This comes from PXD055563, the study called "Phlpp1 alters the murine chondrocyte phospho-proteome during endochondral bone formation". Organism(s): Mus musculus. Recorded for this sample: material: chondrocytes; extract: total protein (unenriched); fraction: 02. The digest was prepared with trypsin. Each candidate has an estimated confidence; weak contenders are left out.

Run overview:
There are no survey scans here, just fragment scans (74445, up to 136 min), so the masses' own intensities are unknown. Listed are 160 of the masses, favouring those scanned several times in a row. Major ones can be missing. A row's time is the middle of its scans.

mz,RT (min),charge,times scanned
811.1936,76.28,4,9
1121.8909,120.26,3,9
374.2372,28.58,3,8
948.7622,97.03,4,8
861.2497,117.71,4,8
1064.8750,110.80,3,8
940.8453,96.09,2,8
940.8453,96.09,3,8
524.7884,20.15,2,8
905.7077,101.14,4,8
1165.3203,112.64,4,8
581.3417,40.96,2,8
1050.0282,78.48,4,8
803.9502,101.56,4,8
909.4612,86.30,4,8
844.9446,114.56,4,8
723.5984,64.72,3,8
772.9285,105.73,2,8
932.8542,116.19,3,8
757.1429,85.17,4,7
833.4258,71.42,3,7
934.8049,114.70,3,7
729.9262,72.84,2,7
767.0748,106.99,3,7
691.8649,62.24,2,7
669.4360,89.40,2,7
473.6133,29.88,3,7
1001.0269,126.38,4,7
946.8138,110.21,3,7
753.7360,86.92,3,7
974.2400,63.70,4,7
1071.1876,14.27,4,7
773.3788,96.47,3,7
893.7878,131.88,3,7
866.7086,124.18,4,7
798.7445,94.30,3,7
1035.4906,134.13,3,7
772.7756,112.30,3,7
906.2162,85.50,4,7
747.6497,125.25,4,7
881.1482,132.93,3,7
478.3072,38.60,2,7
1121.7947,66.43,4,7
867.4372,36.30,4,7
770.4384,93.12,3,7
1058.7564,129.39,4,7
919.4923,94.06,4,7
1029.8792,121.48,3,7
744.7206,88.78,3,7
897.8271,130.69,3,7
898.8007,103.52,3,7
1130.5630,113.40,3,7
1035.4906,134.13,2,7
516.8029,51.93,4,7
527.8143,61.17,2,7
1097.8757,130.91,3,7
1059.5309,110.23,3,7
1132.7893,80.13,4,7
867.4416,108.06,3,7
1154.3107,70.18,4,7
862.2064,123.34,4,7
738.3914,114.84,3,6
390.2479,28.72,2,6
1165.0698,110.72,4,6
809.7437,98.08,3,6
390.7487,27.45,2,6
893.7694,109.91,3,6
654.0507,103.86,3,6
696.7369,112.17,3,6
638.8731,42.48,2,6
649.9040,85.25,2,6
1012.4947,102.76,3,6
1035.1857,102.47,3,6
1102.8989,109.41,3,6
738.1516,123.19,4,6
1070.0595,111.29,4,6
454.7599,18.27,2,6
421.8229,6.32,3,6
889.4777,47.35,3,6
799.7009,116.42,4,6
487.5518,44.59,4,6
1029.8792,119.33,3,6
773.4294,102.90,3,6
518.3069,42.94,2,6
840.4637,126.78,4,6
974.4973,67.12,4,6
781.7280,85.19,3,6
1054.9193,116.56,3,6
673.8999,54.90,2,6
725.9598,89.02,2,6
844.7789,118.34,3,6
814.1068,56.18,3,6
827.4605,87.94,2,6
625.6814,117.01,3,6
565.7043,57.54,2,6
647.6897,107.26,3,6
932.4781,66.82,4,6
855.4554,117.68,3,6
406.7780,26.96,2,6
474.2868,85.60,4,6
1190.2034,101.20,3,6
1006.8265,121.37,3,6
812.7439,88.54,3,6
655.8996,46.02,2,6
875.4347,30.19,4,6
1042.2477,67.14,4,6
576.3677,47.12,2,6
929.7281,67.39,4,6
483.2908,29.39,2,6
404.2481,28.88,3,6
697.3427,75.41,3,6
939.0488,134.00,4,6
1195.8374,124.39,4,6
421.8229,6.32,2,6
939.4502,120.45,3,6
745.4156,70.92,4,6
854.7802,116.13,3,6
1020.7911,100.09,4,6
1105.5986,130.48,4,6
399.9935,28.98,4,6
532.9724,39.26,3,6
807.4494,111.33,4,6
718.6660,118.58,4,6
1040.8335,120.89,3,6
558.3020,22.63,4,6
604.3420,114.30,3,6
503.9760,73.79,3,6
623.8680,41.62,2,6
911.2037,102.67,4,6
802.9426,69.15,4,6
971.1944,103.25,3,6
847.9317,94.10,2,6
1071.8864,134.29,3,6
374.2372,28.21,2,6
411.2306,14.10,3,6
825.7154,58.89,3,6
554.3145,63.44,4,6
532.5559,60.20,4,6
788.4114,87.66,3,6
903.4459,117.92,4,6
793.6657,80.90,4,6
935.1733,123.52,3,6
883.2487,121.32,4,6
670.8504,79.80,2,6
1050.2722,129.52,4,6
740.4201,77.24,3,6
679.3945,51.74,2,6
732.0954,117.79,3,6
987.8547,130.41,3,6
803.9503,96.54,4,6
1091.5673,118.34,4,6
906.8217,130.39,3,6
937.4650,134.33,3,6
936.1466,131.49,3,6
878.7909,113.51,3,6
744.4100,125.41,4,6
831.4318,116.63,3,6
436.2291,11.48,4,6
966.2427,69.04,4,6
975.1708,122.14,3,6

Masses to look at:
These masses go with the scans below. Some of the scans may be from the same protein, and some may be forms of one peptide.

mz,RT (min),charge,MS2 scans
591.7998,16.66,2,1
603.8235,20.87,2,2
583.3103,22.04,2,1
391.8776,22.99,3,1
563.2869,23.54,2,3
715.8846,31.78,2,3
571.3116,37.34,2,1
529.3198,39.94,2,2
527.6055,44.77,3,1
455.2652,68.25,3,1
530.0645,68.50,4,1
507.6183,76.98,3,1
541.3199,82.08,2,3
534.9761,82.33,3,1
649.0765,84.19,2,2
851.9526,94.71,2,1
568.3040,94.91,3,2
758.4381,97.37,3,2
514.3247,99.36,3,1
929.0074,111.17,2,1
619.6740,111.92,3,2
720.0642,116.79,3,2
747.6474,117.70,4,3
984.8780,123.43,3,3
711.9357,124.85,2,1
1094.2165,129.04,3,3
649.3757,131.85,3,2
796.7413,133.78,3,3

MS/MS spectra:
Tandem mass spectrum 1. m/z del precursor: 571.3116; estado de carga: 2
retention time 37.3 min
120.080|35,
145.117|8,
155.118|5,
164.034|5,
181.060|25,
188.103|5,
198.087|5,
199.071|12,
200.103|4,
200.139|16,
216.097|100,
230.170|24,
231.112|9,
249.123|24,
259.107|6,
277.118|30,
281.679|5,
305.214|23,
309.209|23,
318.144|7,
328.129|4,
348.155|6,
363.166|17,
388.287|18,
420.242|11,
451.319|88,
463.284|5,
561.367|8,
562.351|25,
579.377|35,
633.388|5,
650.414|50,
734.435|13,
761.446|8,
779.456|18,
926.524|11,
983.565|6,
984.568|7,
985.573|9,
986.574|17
Likeliest peptide: SQFEAQK[TMTpro] - confident
Source protein: Isocitrate dehydrogenase [NADP] cytoplasmic (Idh1, O88844)
Assignments: 120.080 = immonium F, 188.103 = a2+, 198.087 = b2-H2O+, 199.071 = b2-NH3+, 200.103 = AQ internal, 216.097 = b2+, 249.123 = FE-CO internal, 259.107 = FE-H2O internal, 277.118 = FE internal, 305.214 = intact tag, 348.155 = FEA internal, 363.166 = b3+, 451.319 = y1+, 561.367 = y2-H2O+, 562.351 = y2-NH3+, 579.377 = y2+, 633.388 = y3-NH3+, 650.414 = y3+, 761.446 = y4-H2O+, 779.456 = y4+, 926.524 = y5+

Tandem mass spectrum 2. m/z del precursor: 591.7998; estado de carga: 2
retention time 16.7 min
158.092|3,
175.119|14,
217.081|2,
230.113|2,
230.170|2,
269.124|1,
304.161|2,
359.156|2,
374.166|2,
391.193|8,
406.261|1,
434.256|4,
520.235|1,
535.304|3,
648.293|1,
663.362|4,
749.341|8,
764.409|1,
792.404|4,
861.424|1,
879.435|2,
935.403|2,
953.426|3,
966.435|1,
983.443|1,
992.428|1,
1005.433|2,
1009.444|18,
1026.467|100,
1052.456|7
Likeliest peptide: [TMTpro]-ETQESER - confident
Source protein: Histone-lysine N-methyltransferase NSD2 (Nsd2, Q8BVE8)
Assignments: 158.092 = y1-NH3+, 175.119 = y1+, 304.161 = y2+, 359.156 = TQE internal, 374.166 = y3-NH3+, 391.193 = y3+, 406.261 = a1+, 434.256 = b1+, 520.235 = y4+, 535.304 = b2+, 648.293 = y5+, 663.362 = b3+, 749.341 = y6+, 764.409 = a4+, 792.404 = b4+, 861.424 = b5-H2O+, 879.435 = b5+

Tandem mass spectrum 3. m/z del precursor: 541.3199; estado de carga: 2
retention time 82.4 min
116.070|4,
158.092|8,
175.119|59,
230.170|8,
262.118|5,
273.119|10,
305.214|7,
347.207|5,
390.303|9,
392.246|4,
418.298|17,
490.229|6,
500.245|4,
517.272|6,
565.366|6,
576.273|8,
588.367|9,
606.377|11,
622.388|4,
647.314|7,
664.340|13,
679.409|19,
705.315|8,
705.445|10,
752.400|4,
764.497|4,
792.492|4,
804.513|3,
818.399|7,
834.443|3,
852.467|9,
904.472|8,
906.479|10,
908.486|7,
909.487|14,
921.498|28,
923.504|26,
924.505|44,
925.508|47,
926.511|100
Likeliest peptide: [TMTpro]-IFGGLDR - confident
Source protein: Acidic leucine-rich nuclear phosphoprotein 32 family member B (Anp32b, Q9EST5)
Assignments: 158.092 = y1-NH3+, 175.119 = y1+, 262.118 = FGG internal, 273.119 = y2-NH3+, 305.214 = intact tag, 390.303 = a1+, 418.298 = b1+, 500.245 = y5-NH3+, 517.272 = y5+, 565.366 = b2+, 622.388 = b3+, 647.314 = y6-NH3+, 664.340 = y6+, 679.409 = b4+, 764.497 = a5+, 792.492 = b5+

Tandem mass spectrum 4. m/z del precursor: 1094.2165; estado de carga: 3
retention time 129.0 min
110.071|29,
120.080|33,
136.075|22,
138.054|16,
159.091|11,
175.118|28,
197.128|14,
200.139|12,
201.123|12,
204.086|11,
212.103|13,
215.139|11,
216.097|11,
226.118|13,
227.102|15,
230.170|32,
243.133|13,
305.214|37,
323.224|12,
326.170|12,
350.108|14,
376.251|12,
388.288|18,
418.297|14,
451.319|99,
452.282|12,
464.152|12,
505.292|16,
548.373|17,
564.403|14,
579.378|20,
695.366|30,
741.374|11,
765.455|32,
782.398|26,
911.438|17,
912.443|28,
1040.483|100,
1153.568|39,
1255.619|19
Likeliest peptide: [TMTpro]-FQDSEEITNIELADAFEQMWQK[TMTpro] - fairly confident
Source protein: GPI-anchor transamidase (Pigk, Q9CXY9)
Assignments: 120.080 = immonium F, 159.091 = immonium W, 197.128 = IT-H2O internal, 215.139 = IT internal, 216.097 = TN internal, 243.133 = EI internal, 305.214 = intact tag, 451.319 = y1+, 452.282 = b1+, 579.378 = y2+, 695.366 = b3+, 765.455 = y3+, 782.398 = b4+, 911.438 = b5+, 1040.483 = b6+, 1153.568 = b7+

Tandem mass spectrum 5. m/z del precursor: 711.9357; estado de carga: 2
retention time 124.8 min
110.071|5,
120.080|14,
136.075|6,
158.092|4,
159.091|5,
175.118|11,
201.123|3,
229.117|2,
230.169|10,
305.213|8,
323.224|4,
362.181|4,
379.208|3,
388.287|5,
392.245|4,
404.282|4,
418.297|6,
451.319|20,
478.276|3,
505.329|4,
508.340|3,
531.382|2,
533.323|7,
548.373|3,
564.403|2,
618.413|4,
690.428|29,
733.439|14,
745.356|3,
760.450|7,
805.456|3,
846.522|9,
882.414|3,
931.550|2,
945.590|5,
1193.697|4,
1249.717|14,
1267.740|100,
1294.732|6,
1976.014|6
Likeliest peptide: [TMTpro]-SLLDLVVFGR - confident
Source protein: Succinate dehydrogenase [ubiquinone] flavoprotein subunit, mitochondrial (Sdha, Q8K2B3)
Assignments: 120.080 = immonium F, 158.092 = y1-NH3+, 175.118 = y1+, 305.213 = intact tag, 362.181 = y3-NH3+, 379.208 = y3+, 392.245 = b1+, 478.276 = y4+, 505.329 = b2+, 618.413 = b3+, 690.428 = y6+, 733.439 = b4+, 805.456 = y7+, 846.522 = b5+, 945.590 = b6+

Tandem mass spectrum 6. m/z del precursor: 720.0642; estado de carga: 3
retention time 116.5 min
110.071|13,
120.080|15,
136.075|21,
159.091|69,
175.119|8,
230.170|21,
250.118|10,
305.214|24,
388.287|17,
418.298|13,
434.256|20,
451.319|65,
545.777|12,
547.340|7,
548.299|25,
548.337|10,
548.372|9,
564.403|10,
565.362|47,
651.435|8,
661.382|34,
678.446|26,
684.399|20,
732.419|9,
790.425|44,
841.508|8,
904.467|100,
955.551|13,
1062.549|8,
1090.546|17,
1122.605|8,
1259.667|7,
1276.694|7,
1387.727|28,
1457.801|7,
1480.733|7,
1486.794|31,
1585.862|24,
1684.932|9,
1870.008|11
Likeliest peptide: [TMTpro]-ENLENWLNYLNK[TMTpro] - confident
Source protein: Guanine nucleotide-binding protein-like 3 (Gnl3, Q8CI11)
Assignments: 136.075 = immonium Y, 159.091 = immonium W, 305.214 = intact tag, 434.256 = b1+, 451.319 = y1+, 548.299 = b2+, 548.337 = y2-NH3+, 565.362 = y2+, 661.382 = b3+, 678.446 = y3+, 790.425 = b4+, 841.508 = y4+, 904.467 = b5+, 955.551 = y5+, 1062.549 = a6+, 1090.546 = b6+, 1480.733 = b9+

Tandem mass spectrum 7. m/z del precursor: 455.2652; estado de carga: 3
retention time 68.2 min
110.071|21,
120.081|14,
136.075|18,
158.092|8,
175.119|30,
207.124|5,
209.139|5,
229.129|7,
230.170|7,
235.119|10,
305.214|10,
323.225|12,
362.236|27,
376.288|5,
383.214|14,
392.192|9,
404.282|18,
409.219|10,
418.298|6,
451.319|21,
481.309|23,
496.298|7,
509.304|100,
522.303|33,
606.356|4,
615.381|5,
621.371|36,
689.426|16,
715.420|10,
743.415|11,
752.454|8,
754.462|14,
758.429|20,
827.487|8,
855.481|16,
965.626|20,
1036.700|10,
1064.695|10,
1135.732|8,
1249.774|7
Likeliest peptide: [TMTpro]-GFPHVIYAR - confident
Source protein: Mothers against decapentaplegic homolog 4 (Smad4, P97471)
Assignments: 110.071 = immonium H, 120.081 = immonium F, 136.075 = immonium Y, 158.092 = y1-NH3+, 175.119 = y1+, 207.124 = PH-CO internal, 229.129 = y2-NH3+, 235.119 = PH internal, 305.214 = intact tag, 362.236 = b1+, 392.192 = y3-NH3+, 409.219 = y3+, 481.309 = a2+, 509.304 = b2+, 522.303 = y4+, 606.356 = b3+, 621.371 = y5+, 715.420 = a4+, 743.415 = b4+, 758.429 = y6+, 855.481 = y7+

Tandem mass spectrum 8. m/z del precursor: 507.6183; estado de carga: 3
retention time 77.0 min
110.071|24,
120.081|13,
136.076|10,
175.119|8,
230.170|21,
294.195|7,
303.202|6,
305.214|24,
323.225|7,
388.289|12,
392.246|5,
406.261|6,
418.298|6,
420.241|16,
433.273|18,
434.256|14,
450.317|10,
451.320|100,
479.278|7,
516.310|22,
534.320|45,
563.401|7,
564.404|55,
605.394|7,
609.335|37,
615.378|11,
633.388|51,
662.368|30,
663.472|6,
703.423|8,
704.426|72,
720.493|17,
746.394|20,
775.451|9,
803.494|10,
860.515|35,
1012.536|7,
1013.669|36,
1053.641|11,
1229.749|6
Likeliest peptide: [TMTpro]-ELDLHGLYTR - confident
Source protein: AT-rich interactive domain-containing protein 2 (Arid2, E9Q7E2)
Assignments: 110.071 = immonium H, 136.076 = immonium Y, 175.119 = y1+, 305.214 = intact tag, 406.261 = a1+, 434.256 = b1+, 609.335 = y5+, 662.368 = b3+, 746.394 = y6+, 775.451 = b4+

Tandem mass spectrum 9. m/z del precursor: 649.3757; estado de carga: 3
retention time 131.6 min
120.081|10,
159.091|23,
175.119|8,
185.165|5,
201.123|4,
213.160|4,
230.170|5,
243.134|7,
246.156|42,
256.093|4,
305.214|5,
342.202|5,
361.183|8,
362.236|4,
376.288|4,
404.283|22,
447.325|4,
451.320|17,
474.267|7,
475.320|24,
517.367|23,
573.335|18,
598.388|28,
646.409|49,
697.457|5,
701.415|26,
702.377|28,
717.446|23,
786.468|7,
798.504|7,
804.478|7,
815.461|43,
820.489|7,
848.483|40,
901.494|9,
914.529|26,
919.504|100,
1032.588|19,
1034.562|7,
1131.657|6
Likeliest peptide: [TMTpro]-VIEASDIVLEVLDAR - confident
Source protein: Guanine nucleotide-binding protein-like 3 (Gnl3, Q8CI11)
Assignments: 175.119 = y1+, 185.165 = IV-CO internal, 213.160 = IV internal, 243.134 = IE internal, 246.156 = y2+, 305.214 = intact tag, 342.202 = VLE internal, 361.183 = y3+, 376.288 = a1+, 404.283 = b1+, 474.267 = y4+, 517.367 = b2+, 573.335 = y5+, 646.409 = b3+, 702.377 = y6+, 717.446 = b4+, 786.468 = b5-H2O+, 804.478 = b5+, 815.461 = y7+, 901.494 = b6-H2O+, 914.529 = y8+, 919.504 = b6+, 1032.588 = b7+, 1131.657 = b8+
Likely also present: [TMTpro]-GIPEFWLTVFK[TMTpro] (3+), giving 451.320 = y1+, 475.320 = b2+, 598.388 = y2+, 697.457 = y3+, 701.415 = b4+, 798.504 = y4+, 848.483 = b5+, 1034.562 = b6+

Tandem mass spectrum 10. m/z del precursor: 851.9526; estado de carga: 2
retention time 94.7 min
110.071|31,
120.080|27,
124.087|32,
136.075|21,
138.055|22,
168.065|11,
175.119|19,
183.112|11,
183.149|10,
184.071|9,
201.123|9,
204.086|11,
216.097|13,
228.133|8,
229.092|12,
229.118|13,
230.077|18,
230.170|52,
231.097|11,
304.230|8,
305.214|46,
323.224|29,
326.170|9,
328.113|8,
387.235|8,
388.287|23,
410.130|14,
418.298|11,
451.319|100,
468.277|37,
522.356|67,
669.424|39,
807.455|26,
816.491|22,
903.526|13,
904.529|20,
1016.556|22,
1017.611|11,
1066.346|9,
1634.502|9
Likeliest peptide: LDNNTELSFFAK[TMTpro] - confident
Source protein: Isocitrate dehydrogenase [NADP] cytoplasmic (Idh1, O88844)
Assignments: 120.080 = immonium F, 201.123 = a2+, 229.118 = b2+, 305.214 = intact tag, 451.319 = y1+, 522.356 = y2+, 669.424 = y3+, 816.491 = y4+, 903.526 = y5+

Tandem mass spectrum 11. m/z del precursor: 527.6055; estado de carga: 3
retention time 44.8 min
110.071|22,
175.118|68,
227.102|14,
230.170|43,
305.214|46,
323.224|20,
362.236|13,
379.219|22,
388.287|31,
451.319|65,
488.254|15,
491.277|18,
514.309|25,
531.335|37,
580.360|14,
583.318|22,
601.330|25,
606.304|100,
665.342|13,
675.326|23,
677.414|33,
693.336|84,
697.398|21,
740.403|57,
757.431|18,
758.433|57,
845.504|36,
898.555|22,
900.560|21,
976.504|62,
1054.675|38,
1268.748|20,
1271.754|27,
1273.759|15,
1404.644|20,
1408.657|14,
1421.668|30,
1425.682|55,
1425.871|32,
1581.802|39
Likeliest peptide: [TMTpro]-GEDSMPESLRR - confident
Source protein: UDP-glucose 4-epimerase (Gale, Q8R059)
Assignments: 175.118 = y1+, 305.214 = intact tag, 362.236 = b1+, 379.219 = y6++, 488.254 = y8++, 491.277 = b2+, 514.309 = y4-NH3+, 531.335 = y4+, 583.318 = PESLR internal, 606.304 = b3+, 665.342 = a4+, 675.326 = b4-H2O+, 693.336 = b4+, 740.403 = y6-NH3+, 757.431 = y6+

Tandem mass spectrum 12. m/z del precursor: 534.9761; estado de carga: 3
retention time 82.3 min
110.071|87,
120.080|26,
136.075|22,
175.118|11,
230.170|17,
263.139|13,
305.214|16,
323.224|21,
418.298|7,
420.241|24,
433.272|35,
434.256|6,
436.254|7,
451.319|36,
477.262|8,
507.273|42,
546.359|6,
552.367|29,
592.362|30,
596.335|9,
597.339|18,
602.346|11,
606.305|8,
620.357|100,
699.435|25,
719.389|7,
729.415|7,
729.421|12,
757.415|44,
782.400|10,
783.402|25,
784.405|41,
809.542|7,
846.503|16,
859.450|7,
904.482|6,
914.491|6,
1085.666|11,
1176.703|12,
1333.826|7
Likeliest peptide: [TMTpro]-DSLHFFTK[TMTpro] - confident
Source protein: Guanine nucleotide-binding protein-like 3 (Gnl3, Q8CI11)
Assignments: 110.071 = immonium H, 120.080 = immonium F, 305.214 = intact tag, 420.241 = b1+, 451.319 = y1+, 507.273 = b2+, 552.367 = y2+, 592.362 = a3+, 602.346 = b3-H2O+, 620.357 = b3+, 699.435 = y3+, 729.421 = a4+, 757.415 = b4+, 846.503 = y4+, 904.482 = b5+

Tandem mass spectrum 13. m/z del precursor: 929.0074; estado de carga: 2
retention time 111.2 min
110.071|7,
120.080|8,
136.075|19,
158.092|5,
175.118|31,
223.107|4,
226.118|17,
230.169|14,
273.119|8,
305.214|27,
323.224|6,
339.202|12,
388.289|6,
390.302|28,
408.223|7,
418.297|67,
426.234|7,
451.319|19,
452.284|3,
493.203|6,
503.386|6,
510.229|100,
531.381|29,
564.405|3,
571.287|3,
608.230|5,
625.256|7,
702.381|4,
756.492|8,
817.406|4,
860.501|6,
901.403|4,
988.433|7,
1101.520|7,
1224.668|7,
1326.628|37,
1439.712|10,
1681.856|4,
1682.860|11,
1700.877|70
Likeliest peptide: [TMTpro]-LLPQLSYLDGYDR - confident
Source protein: Acidic leucine-rich nuclear phosphoprotein 32 family member B (Anp32b, Q9EST5)
Assignments: 136.075 = immonium Y, 158.092 = y1-NH3+, 175.118 = y1+, 226.118 = PQ internal, 273.119 = y2-NH3+, 305.214 = intact tag, 339.202 = LPQ internal, 390.302 = a1+, 418.297 = b1+, 426.234 = PQLS internal, 452.284 = LPQL internal, 493.203 = y4-NH3+, 503.386 = a2+, 510.229 = y4+, 531.381 = b2+, 608.230 = y5-NH3+, 625.256 = y5+, 702.381 = PQLSYL internal, 756.492 = b4+, 901.403 = y7+, 988.433 = y8+, 1101.520 = y9+, 1326.628 = y11+, 1439.712 = y12+

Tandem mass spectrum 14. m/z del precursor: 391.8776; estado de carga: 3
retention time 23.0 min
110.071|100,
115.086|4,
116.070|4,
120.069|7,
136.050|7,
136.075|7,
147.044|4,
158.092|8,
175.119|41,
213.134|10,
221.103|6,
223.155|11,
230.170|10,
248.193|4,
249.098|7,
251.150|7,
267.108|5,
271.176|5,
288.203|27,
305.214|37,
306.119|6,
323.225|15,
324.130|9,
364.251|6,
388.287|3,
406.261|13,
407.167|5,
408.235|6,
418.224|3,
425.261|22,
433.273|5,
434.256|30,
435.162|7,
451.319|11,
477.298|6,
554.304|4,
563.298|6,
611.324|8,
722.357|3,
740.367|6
Likeliest peptide: [TMTpro]-EEGEHIR - confident
Source protein: Nuclear pore complex protein Nup88 (Nup88, Q8CEC0)
Assignments: 110.071 = immonium H, 158.092 = y1-NH3+, 175.119 = y1+, 213.134 = y3++, 223.155 = HI-CO internal, 249.098 = EH-H2O internal, 251.150 = HI internal, 267.108 = EH internal, 271.176 = y2-NH3+, 288.203 = y2+, 305.214 = intact tag, 306.119 = GEH-H2O internal, 324.130 = GEH internal, 406.261 = a1+, 408.235 = y3-NH3+, 425.261 = y3+, 434.256 = b1+, 554.304 = y4+, 563.298 = b2+, 611.324 = y5+, 722.357 = y6-H2O+, 740.367 = y6+

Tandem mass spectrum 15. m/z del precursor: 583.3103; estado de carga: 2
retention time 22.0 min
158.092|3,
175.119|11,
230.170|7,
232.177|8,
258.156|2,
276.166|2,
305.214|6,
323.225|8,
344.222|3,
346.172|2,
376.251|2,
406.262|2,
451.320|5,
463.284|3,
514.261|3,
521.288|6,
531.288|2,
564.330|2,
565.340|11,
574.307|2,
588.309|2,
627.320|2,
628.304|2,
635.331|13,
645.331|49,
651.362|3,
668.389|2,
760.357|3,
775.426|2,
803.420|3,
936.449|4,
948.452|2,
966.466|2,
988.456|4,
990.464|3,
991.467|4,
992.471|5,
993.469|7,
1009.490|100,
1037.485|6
Likeliest peptide: [TMTpro]-TDGGPASTR - confident
Source protein: Solute carrier family 15 member 4 (Slc15a4, Q91W98)
Assignments: 158.092 = y1-NH3+, 175.119 = y1+, 258.156 = y2-H2O+, 276.166 = y2+, 305.214 = intact tag, 346.172 = y3-NH3+, 406.262 = b1+, 514.261 = y5-NH3+, 521.288 = b2+, 531.288 = y5+, 574.307 = prec-H2O++, 588.309 = y6+, 627.320 = y7-H2O+, 628.304 = y7-NH3+, 635.331 = b4+, 645.331 = y7+, 760.357 = y8+, 775.426 = a6+, 803.420 = b6+

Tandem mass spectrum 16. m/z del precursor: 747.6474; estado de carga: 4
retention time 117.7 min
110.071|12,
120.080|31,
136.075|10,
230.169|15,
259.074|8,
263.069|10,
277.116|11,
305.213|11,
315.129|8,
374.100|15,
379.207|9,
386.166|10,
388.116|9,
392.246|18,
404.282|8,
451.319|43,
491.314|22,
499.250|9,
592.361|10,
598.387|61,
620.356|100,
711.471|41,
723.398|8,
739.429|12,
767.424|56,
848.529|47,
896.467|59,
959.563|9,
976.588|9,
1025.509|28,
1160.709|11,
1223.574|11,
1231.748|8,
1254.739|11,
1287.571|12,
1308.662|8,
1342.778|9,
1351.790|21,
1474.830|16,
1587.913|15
Likeliest peptide: [TMTpro]-SVEFEEM[Oxidation]DILDQAALQHLFK[TMTpro] - confident
Source protein: UDP-glucose 4-epimerase (Gale, Q8R059)
Assignments: 110.071 = immonium H, 120.080 = immonium F, 263.069 = M[Oxidation]D internal, 277.116 = EF internal, 305.213 = intact tag, 315.129 = DQA internal, 379.207 = LQH internal, 386.166 = DQAA internal, 392.246 = b1+, 451.319 = y1+, 491.314 = b2+, 592.361 = a3+, 598.387 = y2+, 620.356 = b3+, 711.471 = y3+, 739.429 = a4+, 767.424 = b4+, 848.529 = y4+, 896.467 = b5+, 959.563 = y5-NH3+, 976.588 = y5+, 1025.509 = b6+, 1160.709 = y7+, 1223.574 = b8-CH4SO+, 1231.748 = y8+, 1287.571 = b8+, 1342.778 = y9-NH3+, 1474.830 = y10+, 1587.913 = y11+

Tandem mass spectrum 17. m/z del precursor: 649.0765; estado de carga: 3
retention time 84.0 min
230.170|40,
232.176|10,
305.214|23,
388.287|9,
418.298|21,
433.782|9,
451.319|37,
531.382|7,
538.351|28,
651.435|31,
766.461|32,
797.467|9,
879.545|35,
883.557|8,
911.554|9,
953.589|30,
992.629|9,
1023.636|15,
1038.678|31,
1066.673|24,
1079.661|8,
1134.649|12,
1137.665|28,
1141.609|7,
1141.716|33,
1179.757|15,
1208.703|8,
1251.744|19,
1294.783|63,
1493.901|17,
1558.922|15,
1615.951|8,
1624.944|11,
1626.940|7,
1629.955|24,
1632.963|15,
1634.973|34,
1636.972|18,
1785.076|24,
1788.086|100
Likeliest peptide: [TMTpro]-K[TMTpro]ESILDLSK[TMTpro] - confident
Source protein: U6 snRNA-associated Sm-like protein LSm7 (Lsm7, Q9CQQ8)
Assignments: 305.214 = intact tag, 433.782 = b2++, 451.319 = y1+, 538.351 = y2+, 651.435 = y3+, 766.461 = y4+, 879.545 = y5+, 953.589 = b3+, 992.629 = y6+, 1038.678 = a4+, 1066.673 = b4+, 1079.661 = y7+, 1179.757 = b5+, 1208.703 = y8+, 1294.783 = b6+

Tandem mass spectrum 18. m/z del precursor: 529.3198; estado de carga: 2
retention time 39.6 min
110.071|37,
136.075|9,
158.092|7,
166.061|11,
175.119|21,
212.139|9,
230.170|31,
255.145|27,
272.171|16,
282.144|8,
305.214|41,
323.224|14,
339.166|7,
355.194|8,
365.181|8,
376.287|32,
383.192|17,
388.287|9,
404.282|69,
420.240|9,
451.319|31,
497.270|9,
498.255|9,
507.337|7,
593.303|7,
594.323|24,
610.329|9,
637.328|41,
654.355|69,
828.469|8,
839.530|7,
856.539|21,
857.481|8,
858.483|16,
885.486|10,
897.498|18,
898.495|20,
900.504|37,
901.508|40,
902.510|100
Likeliest peptide: [TMTpro]-VPPSTPR - leaning
Source protein: GPI-anchor transamidase (Pigk, Q9CXY9), if the peptide is right
Assignments: 158.092 = y1-NH3+, 175.119 = y1+, 255.145 = y2-NH3+, 272.171 = y2+, 282.144 = PPS internal, 305.214 = intact tag, 376.287 = a1+, 383.192 = PPST internal, 404.282 = b1+, 637.328 = y6-NH3+, 654.355 = y6+

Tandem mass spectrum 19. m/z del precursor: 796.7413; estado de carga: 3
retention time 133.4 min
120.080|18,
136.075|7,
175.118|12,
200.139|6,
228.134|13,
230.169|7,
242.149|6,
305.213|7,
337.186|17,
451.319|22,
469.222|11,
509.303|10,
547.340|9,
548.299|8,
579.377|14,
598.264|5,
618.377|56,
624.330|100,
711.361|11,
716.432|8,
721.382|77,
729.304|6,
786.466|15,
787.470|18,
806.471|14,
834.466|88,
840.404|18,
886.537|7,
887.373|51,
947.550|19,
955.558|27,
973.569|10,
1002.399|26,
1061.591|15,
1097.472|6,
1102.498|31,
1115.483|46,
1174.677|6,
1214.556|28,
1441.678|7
Likeliest peptide: [TMTpro]-GFDPLLNLVLDGTMEYMR - fairly confident
Source protein: U6 snRNA-associated Sm-like protein LSm7 (Lsm7, Q9CQQ8)
Assignments: 120.080 = immonium F, 136.075 = immonium Y, 175.118 = y1+, 200.139 = LN-CO internal, 228.134 = LN internal, 305.213 = intact tag, 469.222 = y3+, 509.303 = b2+, 598.264 = y4+, 624.330 = b3+, 721.382 = b4+, 729.304 = y5+, 806.471 = a5+, 834.466 = b5+, 887.373 = y7+, 947.550 = b6+, 1002.399 = y8+, 1061.591 = b7+, 1097.472 = y9-H2O+, 1115.483 = y9+, 1174.677 = b8+, 1214.556 = y10+, 1441.678 = y12+

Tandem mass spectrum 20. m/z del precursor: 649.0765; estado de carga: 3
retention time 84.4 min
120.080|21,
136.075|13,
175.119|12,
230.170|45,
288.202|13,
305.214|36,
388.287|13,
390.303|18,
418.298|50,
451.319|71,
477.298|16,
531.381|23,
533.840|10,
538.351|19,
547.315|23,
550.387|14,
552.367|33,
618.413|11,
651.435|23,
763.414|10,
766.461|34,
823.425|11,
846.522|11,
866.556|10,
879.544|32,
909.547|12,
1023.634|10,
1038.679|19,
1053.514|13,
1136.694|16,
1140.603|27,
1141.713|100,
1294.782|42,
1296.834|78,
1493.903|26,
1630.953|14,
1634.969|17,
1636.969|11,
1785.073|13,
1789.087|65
Same precursor as scan 17 and at about the same time. The peaks in common include that scan's b6+, y1+, y2+, y3+, y4+ and y5+.
Likeliest peptide: [TMTpro]-K[TMTpro]ESILDLSK[TMTpro] - confident
Source protein: U6 snRNA-associated Sm-like protein LSm7 (Lsm7, Q9CQQ8)
Assignments: 305.214 = intact tag, 451.319 = y1+, 477.298 = b3++, 533.840 = b4++, 538.351 = y2+, 651.435 = y3+, 766.461 = y4+, 866.556 = b2+, 879.544 = y5+, 1294.782 = b6+

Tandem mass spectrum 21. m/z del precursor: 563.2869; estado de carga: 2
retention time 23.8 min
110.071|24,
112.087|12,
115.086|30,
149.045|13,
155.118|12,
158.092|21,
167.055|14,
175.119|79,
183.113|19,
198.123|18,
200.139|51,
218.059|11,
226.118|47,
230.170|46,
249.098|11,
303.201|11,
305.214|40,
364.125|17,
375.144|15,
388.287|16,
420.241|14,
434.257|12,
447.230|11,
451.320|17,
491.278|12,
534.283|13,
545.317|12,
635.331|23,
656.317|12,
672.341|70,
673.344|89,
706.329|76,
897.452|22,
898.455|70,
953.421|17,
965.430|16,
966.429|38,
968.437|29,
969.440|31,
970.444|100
Likeliest peptide: [TMTpro]-DNTVGC[Carbamidomethyl]R - fairly confident
Source protein: tRNA (uracil-5-)-methyltransferase homolog A (Trmt2a, Q8BNV1)
Assignments: 112.087 = immonium R-NH3, 158.092 = y1-NH3+, 175.119 = y1+, 305.214 = intact tag, 375.144 = y3-NH3+, 420.241 = b1+, 534.283 = b2+, 635.331 = b3+, 706.329 = y6+

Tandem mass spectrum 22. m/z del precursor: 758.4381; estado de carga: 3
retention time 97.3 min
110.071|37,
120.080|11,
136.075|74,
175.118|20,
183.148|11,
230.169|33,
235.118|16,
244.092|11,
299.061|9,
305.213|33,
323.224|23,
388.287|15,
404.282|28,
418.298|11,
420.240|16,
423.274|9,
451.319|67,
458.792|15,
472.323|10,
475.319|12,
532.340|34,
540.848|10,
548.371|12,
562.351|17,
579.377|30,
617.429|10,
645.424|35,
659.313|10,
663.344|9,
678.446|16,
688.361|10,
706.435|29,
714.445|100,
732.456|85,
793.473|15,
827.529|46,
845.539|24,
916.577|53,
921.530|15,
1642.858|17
Likeliest peptide: [TMTpro]-VAGISLAYSSVQDVQK[TMTpro] - confident
Source protein: ADP-ribosylhydrolase ARH3 (Adprs, Q8CG72)
Assignments: 136.075 = immonium Y, 244.092 = QD internal, 305.213 = intact tag, 404.282 = b1+, 451.319 = y1+, 475.319 = b2+, 532.340 = b3+, 562.351 = y2-NH3+, 579.377 = y2+, 617.429 = a4+, 645.424 = b4+, 678.446 = y3+, 714.445 = b5-H2O+, 732.456 = b5+, 793.473 = y4+, 827.529 = b6-H2O+, 845.539 = b6+, 916.577 = b7+, 921.530 = y5+

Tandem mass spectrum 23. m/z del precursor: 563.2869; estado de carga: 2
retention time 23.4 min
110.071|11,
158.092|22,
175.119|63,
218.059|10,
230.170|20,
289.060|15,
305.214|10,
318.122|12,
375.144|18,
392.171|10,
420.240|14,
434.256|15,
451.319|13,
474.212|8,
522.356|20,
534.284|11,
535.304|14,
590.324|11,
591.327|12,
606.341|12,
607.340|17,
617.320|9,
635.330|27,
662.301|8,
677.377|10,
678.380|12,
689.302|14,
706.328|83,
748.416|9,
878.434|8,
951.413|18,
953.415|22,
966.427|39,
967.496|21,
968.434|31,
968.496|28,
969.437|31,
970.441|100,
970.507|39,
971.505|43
Same precursor as scan 21 and at about the same time. The peaks in common include that scan's b1+, b2+, b3+, y1+ and y6+.
Likeliest peptide: [TMTpro]-DNTVGC[Carbamidomethyl]R - confident
Source protein: tRNA (uracil-5-)-methyltransferase homolog A (Trmt2a, Q8BNV1)
Assignments: 158.092 = y1-NH3+, 175.119 = y1+, 305.214 = intact tag, 318.122 = y2-NH3+, 375.144 = y3-NH3+, 392.171 = y3+, 420.240 = b1+, 474.212 = y4-NH3+, 534.284 = b2+, 607.340 = a3+, 617.320 = b3-H2O+, 635.330 = b3+, 689.302 = y6-NH3+, 706.328 = y6+

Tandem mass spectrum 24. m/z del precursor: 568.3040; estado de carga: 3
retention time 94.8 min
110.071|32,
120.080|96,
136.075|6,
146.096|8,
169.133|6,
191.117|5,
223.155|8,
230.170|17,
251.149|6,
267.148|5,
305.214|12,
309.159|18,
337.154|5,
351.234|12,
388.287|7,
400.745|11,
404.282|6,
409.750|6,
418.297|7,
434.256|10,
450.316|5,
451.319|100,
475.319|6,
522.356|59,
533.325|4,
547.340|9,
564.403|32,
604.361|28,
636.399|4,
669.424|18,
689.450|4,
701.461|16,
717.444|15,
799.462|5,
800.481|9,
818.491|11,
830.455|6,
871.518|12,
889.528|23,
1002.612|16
The same neutral mass as scan 10, at another charge and at about the same time. Shared peaks include that scan's y1+, y2+ and y3+.
Likeliest peptide: LDNNTELSFFAK[TMTpro] - leaning
Source protein: Isocitrate dehydrogenase [NADP] cytoplasmic (Idh1, O88844), if the peptide is right
Assignments: 120.080 = immonium F, 305.214 = intact tag, 451.319 = y1+, 522.356 = y2+, 669.424 = y3+, 799.462 = y4-NH3+

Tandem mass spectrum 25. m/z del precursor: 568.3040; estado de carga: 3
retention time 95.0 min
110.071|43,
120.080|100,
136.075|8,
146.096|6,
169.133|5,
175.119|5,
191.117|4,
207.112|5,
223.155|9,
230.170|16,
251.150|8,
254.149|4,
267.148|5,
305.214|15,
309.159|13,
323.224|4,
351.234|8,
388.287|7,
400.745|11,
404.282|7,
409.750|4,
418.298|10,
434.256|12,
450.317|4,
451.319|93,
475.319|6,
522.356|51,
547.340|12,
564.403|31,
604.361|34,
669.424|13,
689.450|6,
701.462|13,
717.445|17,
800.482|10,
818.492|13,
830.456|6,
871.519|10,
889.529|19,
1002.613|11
Same neutral mass as scan 10, in a different charge state and at about the same time. The peaks in common include scan 10's y1+, y2+ and y3+.
Likeliest peptide: LDNNTELSFFAK[TMTpro] - leaning
Source protein: Isocitrate dehydrogenase [NADP] cytoplasmic (Idh1, O88844), if the peptide is right
Assignments: 120.080 = immonium F, 305.214 = intact tag, 451.319 = y1+, 522.356 = y2+, 669.424 = y3+

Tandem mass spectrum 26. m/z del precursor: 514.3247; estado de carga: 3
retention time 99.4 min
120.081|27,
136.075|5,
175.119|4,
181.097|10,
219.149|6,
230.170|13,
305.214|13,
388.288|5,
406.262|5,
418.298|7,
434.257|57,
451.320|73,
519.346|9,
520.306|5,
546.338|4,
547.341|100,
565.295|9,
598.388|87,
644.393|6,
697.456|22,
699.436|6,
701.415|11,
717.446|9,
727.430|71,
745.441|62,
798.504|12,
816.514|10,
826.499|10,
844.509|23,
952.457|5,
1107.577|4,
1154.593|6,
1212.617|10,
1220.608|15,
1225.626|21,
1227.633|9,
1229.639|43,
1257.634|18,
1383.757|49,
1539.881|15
Likeliest peptide: [TMTpro]-ELPTVVFK[TMTpro] - confident
Source protein: Guanine nucleotide-binding protein-like 3 (Gnl3, Q8CI11)
Assignments: 120.081 = immonium F, 305.214 = intact tag, 406.262 = a1+, 434.257 = b1+, 451.320 = y1+, 519.346 = a2+, 547.341 = b2+, 598.388 = y2+, 644.393 = b3+, 697.456 = y3+, 717.446 = a4+, 727.430 = b4-H2O+, 745.441 = b4+, 816.514 = a5+, 826.499 = b5-H2O+, 844.509 = b5+

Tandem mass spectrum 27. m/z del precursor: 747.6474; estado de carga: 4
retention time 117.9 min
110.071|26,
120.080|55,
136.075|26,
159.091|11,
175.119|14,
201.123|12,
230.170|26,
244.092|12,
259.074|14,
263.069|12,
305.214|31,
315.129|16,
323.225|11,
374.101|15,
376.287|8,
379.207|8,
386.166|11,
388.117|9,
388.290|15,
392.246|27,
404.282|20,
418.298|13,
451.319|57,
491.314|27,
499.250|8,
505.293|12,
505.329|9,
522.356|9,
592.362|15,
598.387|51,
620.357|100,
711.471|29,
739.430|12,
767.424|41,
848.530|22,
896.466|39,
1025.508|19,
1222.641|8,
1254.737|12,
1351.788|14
The same precursor as scan 16 and at about the same time. Shared peaks include that scan's b3+, b4+, b5+, b6+, y1+, y2+, y3+ and y4+.
Likeliest peptide: [TMTpro]-SVEFEEM[Oxidation]DILDQAALQHLFK[TMTpro] - confident
Source protein: UDP-glucose 4-epimerase (Gale, Q8R059)
Assignments: 110.071 = immonium H, 120.080 = immonium F, 244.092 = DQ internal, 263.069 = M[Oxidation]D internal, 305.214 = intact tag, 315.129 = DQA internal, 379.207 = LQH internal, 386.166 = DQAA internal, 392.246 = b1+, 451.319 = y1+, 491.314 = b2+, 592.362 = a3+, 598.387 = y2+, 620.357 = b3+, 711.471 = y3+, 739.430 = a4+, 767.424 = b4+, 848.530 = y4+, 896.466 = b5+, 1025.508 = b6+

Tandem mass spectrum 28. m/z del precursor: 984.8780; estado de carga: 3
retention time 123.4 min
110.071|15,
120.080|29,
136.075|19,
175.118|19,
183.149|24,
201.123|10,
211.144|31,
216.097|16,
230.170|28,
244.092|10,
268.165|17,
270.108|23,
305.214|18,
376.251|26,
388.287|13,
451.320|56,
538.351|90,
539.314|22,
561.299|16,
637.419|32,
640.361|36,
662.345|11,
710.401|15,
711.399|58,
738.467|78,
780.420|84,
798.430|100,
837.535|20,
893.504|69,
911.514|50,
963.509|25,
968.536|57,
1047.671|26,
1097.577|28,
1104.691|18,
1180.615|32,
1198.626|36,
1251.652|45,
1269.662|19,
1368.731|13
Likeliest peptide: [TMTpro]-AYTASLGETAVAFDFGPLVTVSK[TMTpro] - confident
Source protein: Nuclear pore complex protein Nup88 (Nup88, Q8CEC0)
Assignments: 120.080 = immonium F, 136.075 = immonium Y, 183.149 = PL-CO internal, 201.123 = SL internal, 211.144 = PL internal, 268.165 = GPL internal, 305.214 = intact tag, 376.251 = b1+, 451.320 = y1+, 538.351 = y2+, 539.314 = b2+, 637.419 = y3+, 640.361 = b3+, 711.399 = b4+, 738.467 = y4+, 780.420 = b5-H2O+, 798.430 = b5+, 837.535 = y5+, 893.504 = b6-H2O+, 911.514 = b6+, 968.536 = b7+, 1047.671 = y7+, 1097.577 = b8+, 1104.691 = y8+, 1180.615 = b9-H2O+, 1198.626 = b9+, 1251.652 = b10-H2O+, 1269.662 = b10+, 1368.731 = b11+

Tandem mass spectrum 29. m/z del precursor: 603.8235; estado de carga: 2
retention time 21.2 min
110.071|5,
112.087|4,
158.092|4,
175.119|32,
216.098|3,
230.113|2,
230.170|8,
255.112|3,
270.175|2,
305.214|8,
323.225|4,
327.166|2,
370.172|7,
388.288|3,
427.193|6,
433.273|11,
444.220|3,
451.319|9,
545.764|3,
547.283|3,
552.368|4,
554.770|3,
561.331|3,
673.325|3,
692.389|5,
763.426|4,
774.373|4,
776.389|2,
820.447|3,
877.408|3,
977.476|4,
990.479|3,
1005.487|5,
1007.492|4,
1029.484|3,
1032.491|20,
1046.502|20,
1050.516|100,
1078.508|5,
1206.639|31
Likeliest peptide: [TMTpro]-QTGTAGPDR - confident
Source protein: Thymocyte nuclear protein 1 (Thyn1, Q91YJ3)
Assignments: 112.087 = immonium R-NH3, 158.092 = y1-NH3+, 175.119 = y1+, 230.113 = GTA internal, 305.214 = intact tag, 327.166 = TAGP internal, 370.172 = y3-NH3+, 427.193 = y4-NH3+, 433.273 = b1+, 444.220 = y4+, 673.325 = y7+, 692.389 = b4+, 763.426 = b5+, 774.373 = y8+, 820.447 = b6+, 1206.639 = prec+

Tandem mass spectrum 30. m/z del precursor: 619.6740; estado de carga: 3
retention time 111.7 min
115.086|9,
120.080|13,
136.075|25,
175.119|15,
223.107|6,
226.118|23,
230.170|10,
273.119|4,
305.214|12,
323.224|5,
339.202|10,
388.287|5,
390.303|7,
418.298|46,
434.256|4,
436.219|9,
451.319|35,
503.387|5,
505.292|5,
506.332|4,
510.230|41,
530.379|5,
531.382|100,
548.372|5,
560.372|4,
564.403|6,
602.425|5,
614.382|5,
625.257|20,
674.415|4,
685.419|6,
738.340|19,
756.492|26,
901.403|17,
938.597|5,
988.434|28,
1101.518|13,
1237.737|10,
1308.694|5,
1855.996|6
The same neutral mass as scan 13, in a different charge state. Recurring here: scan 13's b2+, b4+, y1+, y4+, y5+, y7+, y8+ and y9+.
Likeliest peptide: [TMTpro]-LLPQLSYLDGYDR - confident
Source protein: Acidic leucine-rich nuclear phosphoprotein 32 family member B (Anp32b, Q9EST5)
Assignments: 136.075 = immonium Y, 175.119 = y1+, 226.118 = PQ internal, 273.119 = y2-NH3+, 305.214 = intact tag, 339.202 = LPQ internal, 390.303 = a1+, 418.298 = b1+, 503.387 = a2+, 510.230 = y4+, 531.382 = b2+, 625.257 = y5+, 738.340 = y6+, 756.492 = b4+, 901.403 = y7+, 938.597 = b6-H2O+, 988.434 = y8+, 1101.518 = y9+

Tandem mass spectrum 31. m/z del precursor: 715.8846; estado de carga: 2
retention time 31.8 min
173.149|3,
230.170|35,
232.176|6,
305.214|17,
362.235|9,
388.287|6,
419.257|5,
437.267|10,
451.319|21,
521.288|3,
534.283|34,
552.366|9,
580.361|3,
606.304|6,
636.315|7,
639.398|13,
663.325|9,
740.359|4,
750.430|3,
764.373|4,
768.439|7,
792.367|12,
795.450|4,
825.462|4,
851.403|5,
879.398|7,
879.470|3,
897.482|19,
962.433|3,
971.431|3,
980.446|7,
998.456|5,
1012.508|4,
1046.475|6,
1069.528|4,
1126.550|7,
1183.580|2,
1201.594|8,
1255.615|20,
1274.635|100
Likeliest peptide: [TMTpro]-GEDGESTK[TMTpro] - confident
Source protein: E3 ubiquitin-protein ligase MYCBP2 (Mycbp2, Q7TPH6)
Assignments: 305.214 = intact tag, 362.235 = b1+, 451.319 = y1+, 552.366 = y2+, 606.304 = b3+, 639.398 = y3+, 663.325 = b4+, 750.430 = y4-H2O+, 764.373 = a5+, 768.439 = y4+, 792.367 = b5+, 825.462 = y5+, 851.403 = a6+, 879.398 = b6+, 962.433 = b7-H2O+, 980.446 = b7+, 1069.528 = y7+

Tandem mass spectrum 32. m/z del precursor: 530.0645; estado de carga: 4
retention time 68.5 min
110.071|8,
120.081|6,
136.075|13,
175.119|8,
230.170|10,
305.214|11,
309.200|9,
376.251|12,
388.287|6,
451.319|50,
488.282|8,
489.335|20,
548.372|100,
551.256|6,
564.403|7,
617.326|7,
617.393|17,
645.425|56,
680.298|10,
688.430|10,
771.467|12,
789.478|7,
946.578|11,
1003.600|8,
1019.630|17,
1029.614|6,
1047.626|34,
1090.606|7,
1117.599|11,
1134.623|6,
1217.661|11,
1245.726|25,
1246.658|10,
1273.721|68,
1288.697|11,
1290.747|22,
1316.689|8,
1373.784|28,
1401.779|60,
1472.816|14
Likeliest peptide: [TMTpro]-FRPLQTPEQAPPK[TMTpro] - confident
Source protein: Ribosomal RNA-processing protein 8 (Rrp8, Q9DB85)
Assignments: 120.081 = immonium F, 305.214 = intact tag, 451.319 = y1+, 548.372 = y2+, 645.425 = y3+, 946.578 = b5+, 1019.630 = a6+, 1029.614 = b6-H2O+, 1047.626 = b6+, 1245.726 = a8+, 1273.721 = b8+, 1373.784 = a9+, 1401.779 = b9+, 1472.816 = b10+

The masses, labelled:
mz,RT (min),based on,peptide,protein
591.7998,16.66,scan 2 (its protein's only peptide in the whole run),[TMTpro]-ETQESER,Nsd2 (rests on one peptide)
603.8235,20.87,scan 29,[TMTpro]-QTGTAGPDR,Thyn1
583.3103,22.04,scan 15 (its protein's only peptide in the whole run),[TMTpro]-TDGGPASTR,Slc15a4 (rests on one peptide)
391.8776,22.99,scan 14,[TMTpro]-EEGEHIR,Nup88
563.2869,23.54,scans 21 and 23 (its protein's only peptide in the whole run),[TMTpro]-DNTVGC[Carbamidomethyl]R,Trmt2a (rests on one peptide)
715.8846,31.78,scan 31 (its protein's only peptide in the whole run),[TMTpro]-GEDGESTK[TMTpro],Mycbp2 (rests on one peptide)
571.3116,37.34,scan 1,SQFEAQK[TMTpro],Idh1
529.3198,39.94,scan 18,[TMTpro]-VPPSTPR (uncertain),"Pigk, if the peptide is right"
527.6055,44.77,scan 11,[TMTpro]-GEDSMPESLRR,Gale
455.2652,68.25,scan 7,[TMTpro]-GFPHVIYAR,Smad4
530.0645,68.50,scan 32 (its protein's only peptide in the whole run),[TMTpro]-FRPLQTPEQAPPK[TMTpro],Rrp8 (rests on one peptide)
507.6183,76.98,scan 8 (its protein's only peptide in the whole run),[TMTpro]-ELDLHGLYTR,Arid2 (rests on one peptide)
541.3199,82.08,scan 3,[TMTpro]-IFGGLDR,Anp32b
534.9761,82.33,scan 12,[TMTpro]-DSLHFFTK[TMTpro],Gnl3
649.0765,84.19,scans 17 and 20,[TMTpro]-K[TMTpro]ESILDLSK[TMTpro],Lsm7
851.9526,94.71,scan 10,LDNNTELSFFAK[TMTpro],Idh1
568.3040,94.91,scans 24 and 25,LDNNTELSFFAK[TMTpro] (uncertain),"Idh1, if the peptide is right"
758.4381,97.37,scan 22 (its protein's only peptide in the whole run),[TMTpro]-VAGISLAYSSVQDVQK[TMTpro],Adprs (rests on one peptide)
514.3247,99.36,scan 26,[TMTpro]-ELPTVVFK[TMTpro],Gnl3
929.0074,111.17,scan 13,[TMTpro]-LLPQLSYLDGYDR,Anp32b
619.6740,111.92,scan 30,[TMTpro]-LLPQLSYLDGYDR,Anp32b
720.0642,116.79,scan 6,[TMTpro]-ENLENWLNYLNK[TMTpro],Gnl3
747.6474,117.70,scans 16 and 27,[TMTpro]-SVEFEEM[Oxidation]DILDQAALQHLFK[TMTpro],Gale
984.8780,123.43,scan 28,[TMTpro]-AYTASLGETAVAFDFGPLVTVSK[TMTpro],Nup88
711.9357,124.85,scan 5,[TMTpro]-SLLDLVVFGR,Sdha
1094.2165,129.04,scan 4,[TMTpro]-FQDSEEITNIELADAFEQMWQK[TMTpro],Pigk
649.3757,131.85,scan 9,[TMTpro]-VIEASDIVLEVLDAR,Gnl3
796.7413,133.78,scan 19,[TMTpro]-GFDPLLNLVLDGTMEYMR,Lsm7

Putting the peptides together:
- Scans 1 and 10: 2 peptides of Isocitrate dehydrogenase [NADP] cytoplasmic (Idh1, O88844). These scans cover residues 237-243 and 346-357 of its 414 residues. Scans 24 and 25 may belong here too.
- Scans 3, 13 and 30: 2 peptides of Acidic leucine-rich nuclear phosphoprotein 32 family member B (Anp32b, Q9EST5). These scans cover residues 76-82 and 138-150 of its 272 residues.
- Scans 6, 9, 12 and 26: 4 peptides of Guanine nucleotide-binding protein-like 3 (Gnl3, Q8CI11). These scans cover residues 135-149, 184-203 and 355-362 of its 538 residues.
- Scans 11, 16 and 27: 2 peptides of UDP-glucose 4-epimerase (Gale, Q8R059). These scans cover residues 40-50 and 58-77 of its 347 residues.
- Scans 14 and 28: 2 peptides of Nuclear pore complex protein Nup88 (Nup88, Q8CEC0). These scans cover residues 231-253 and 732-738 of its 753 residues.
- Scans 17, 19 and 20: 2 peptides of U6 snRNA-associated Sm-like protein LSm7 (Lsm7, Q9CQQ8). These scans cover residues 9-17 and 39-56 of its 103 residues.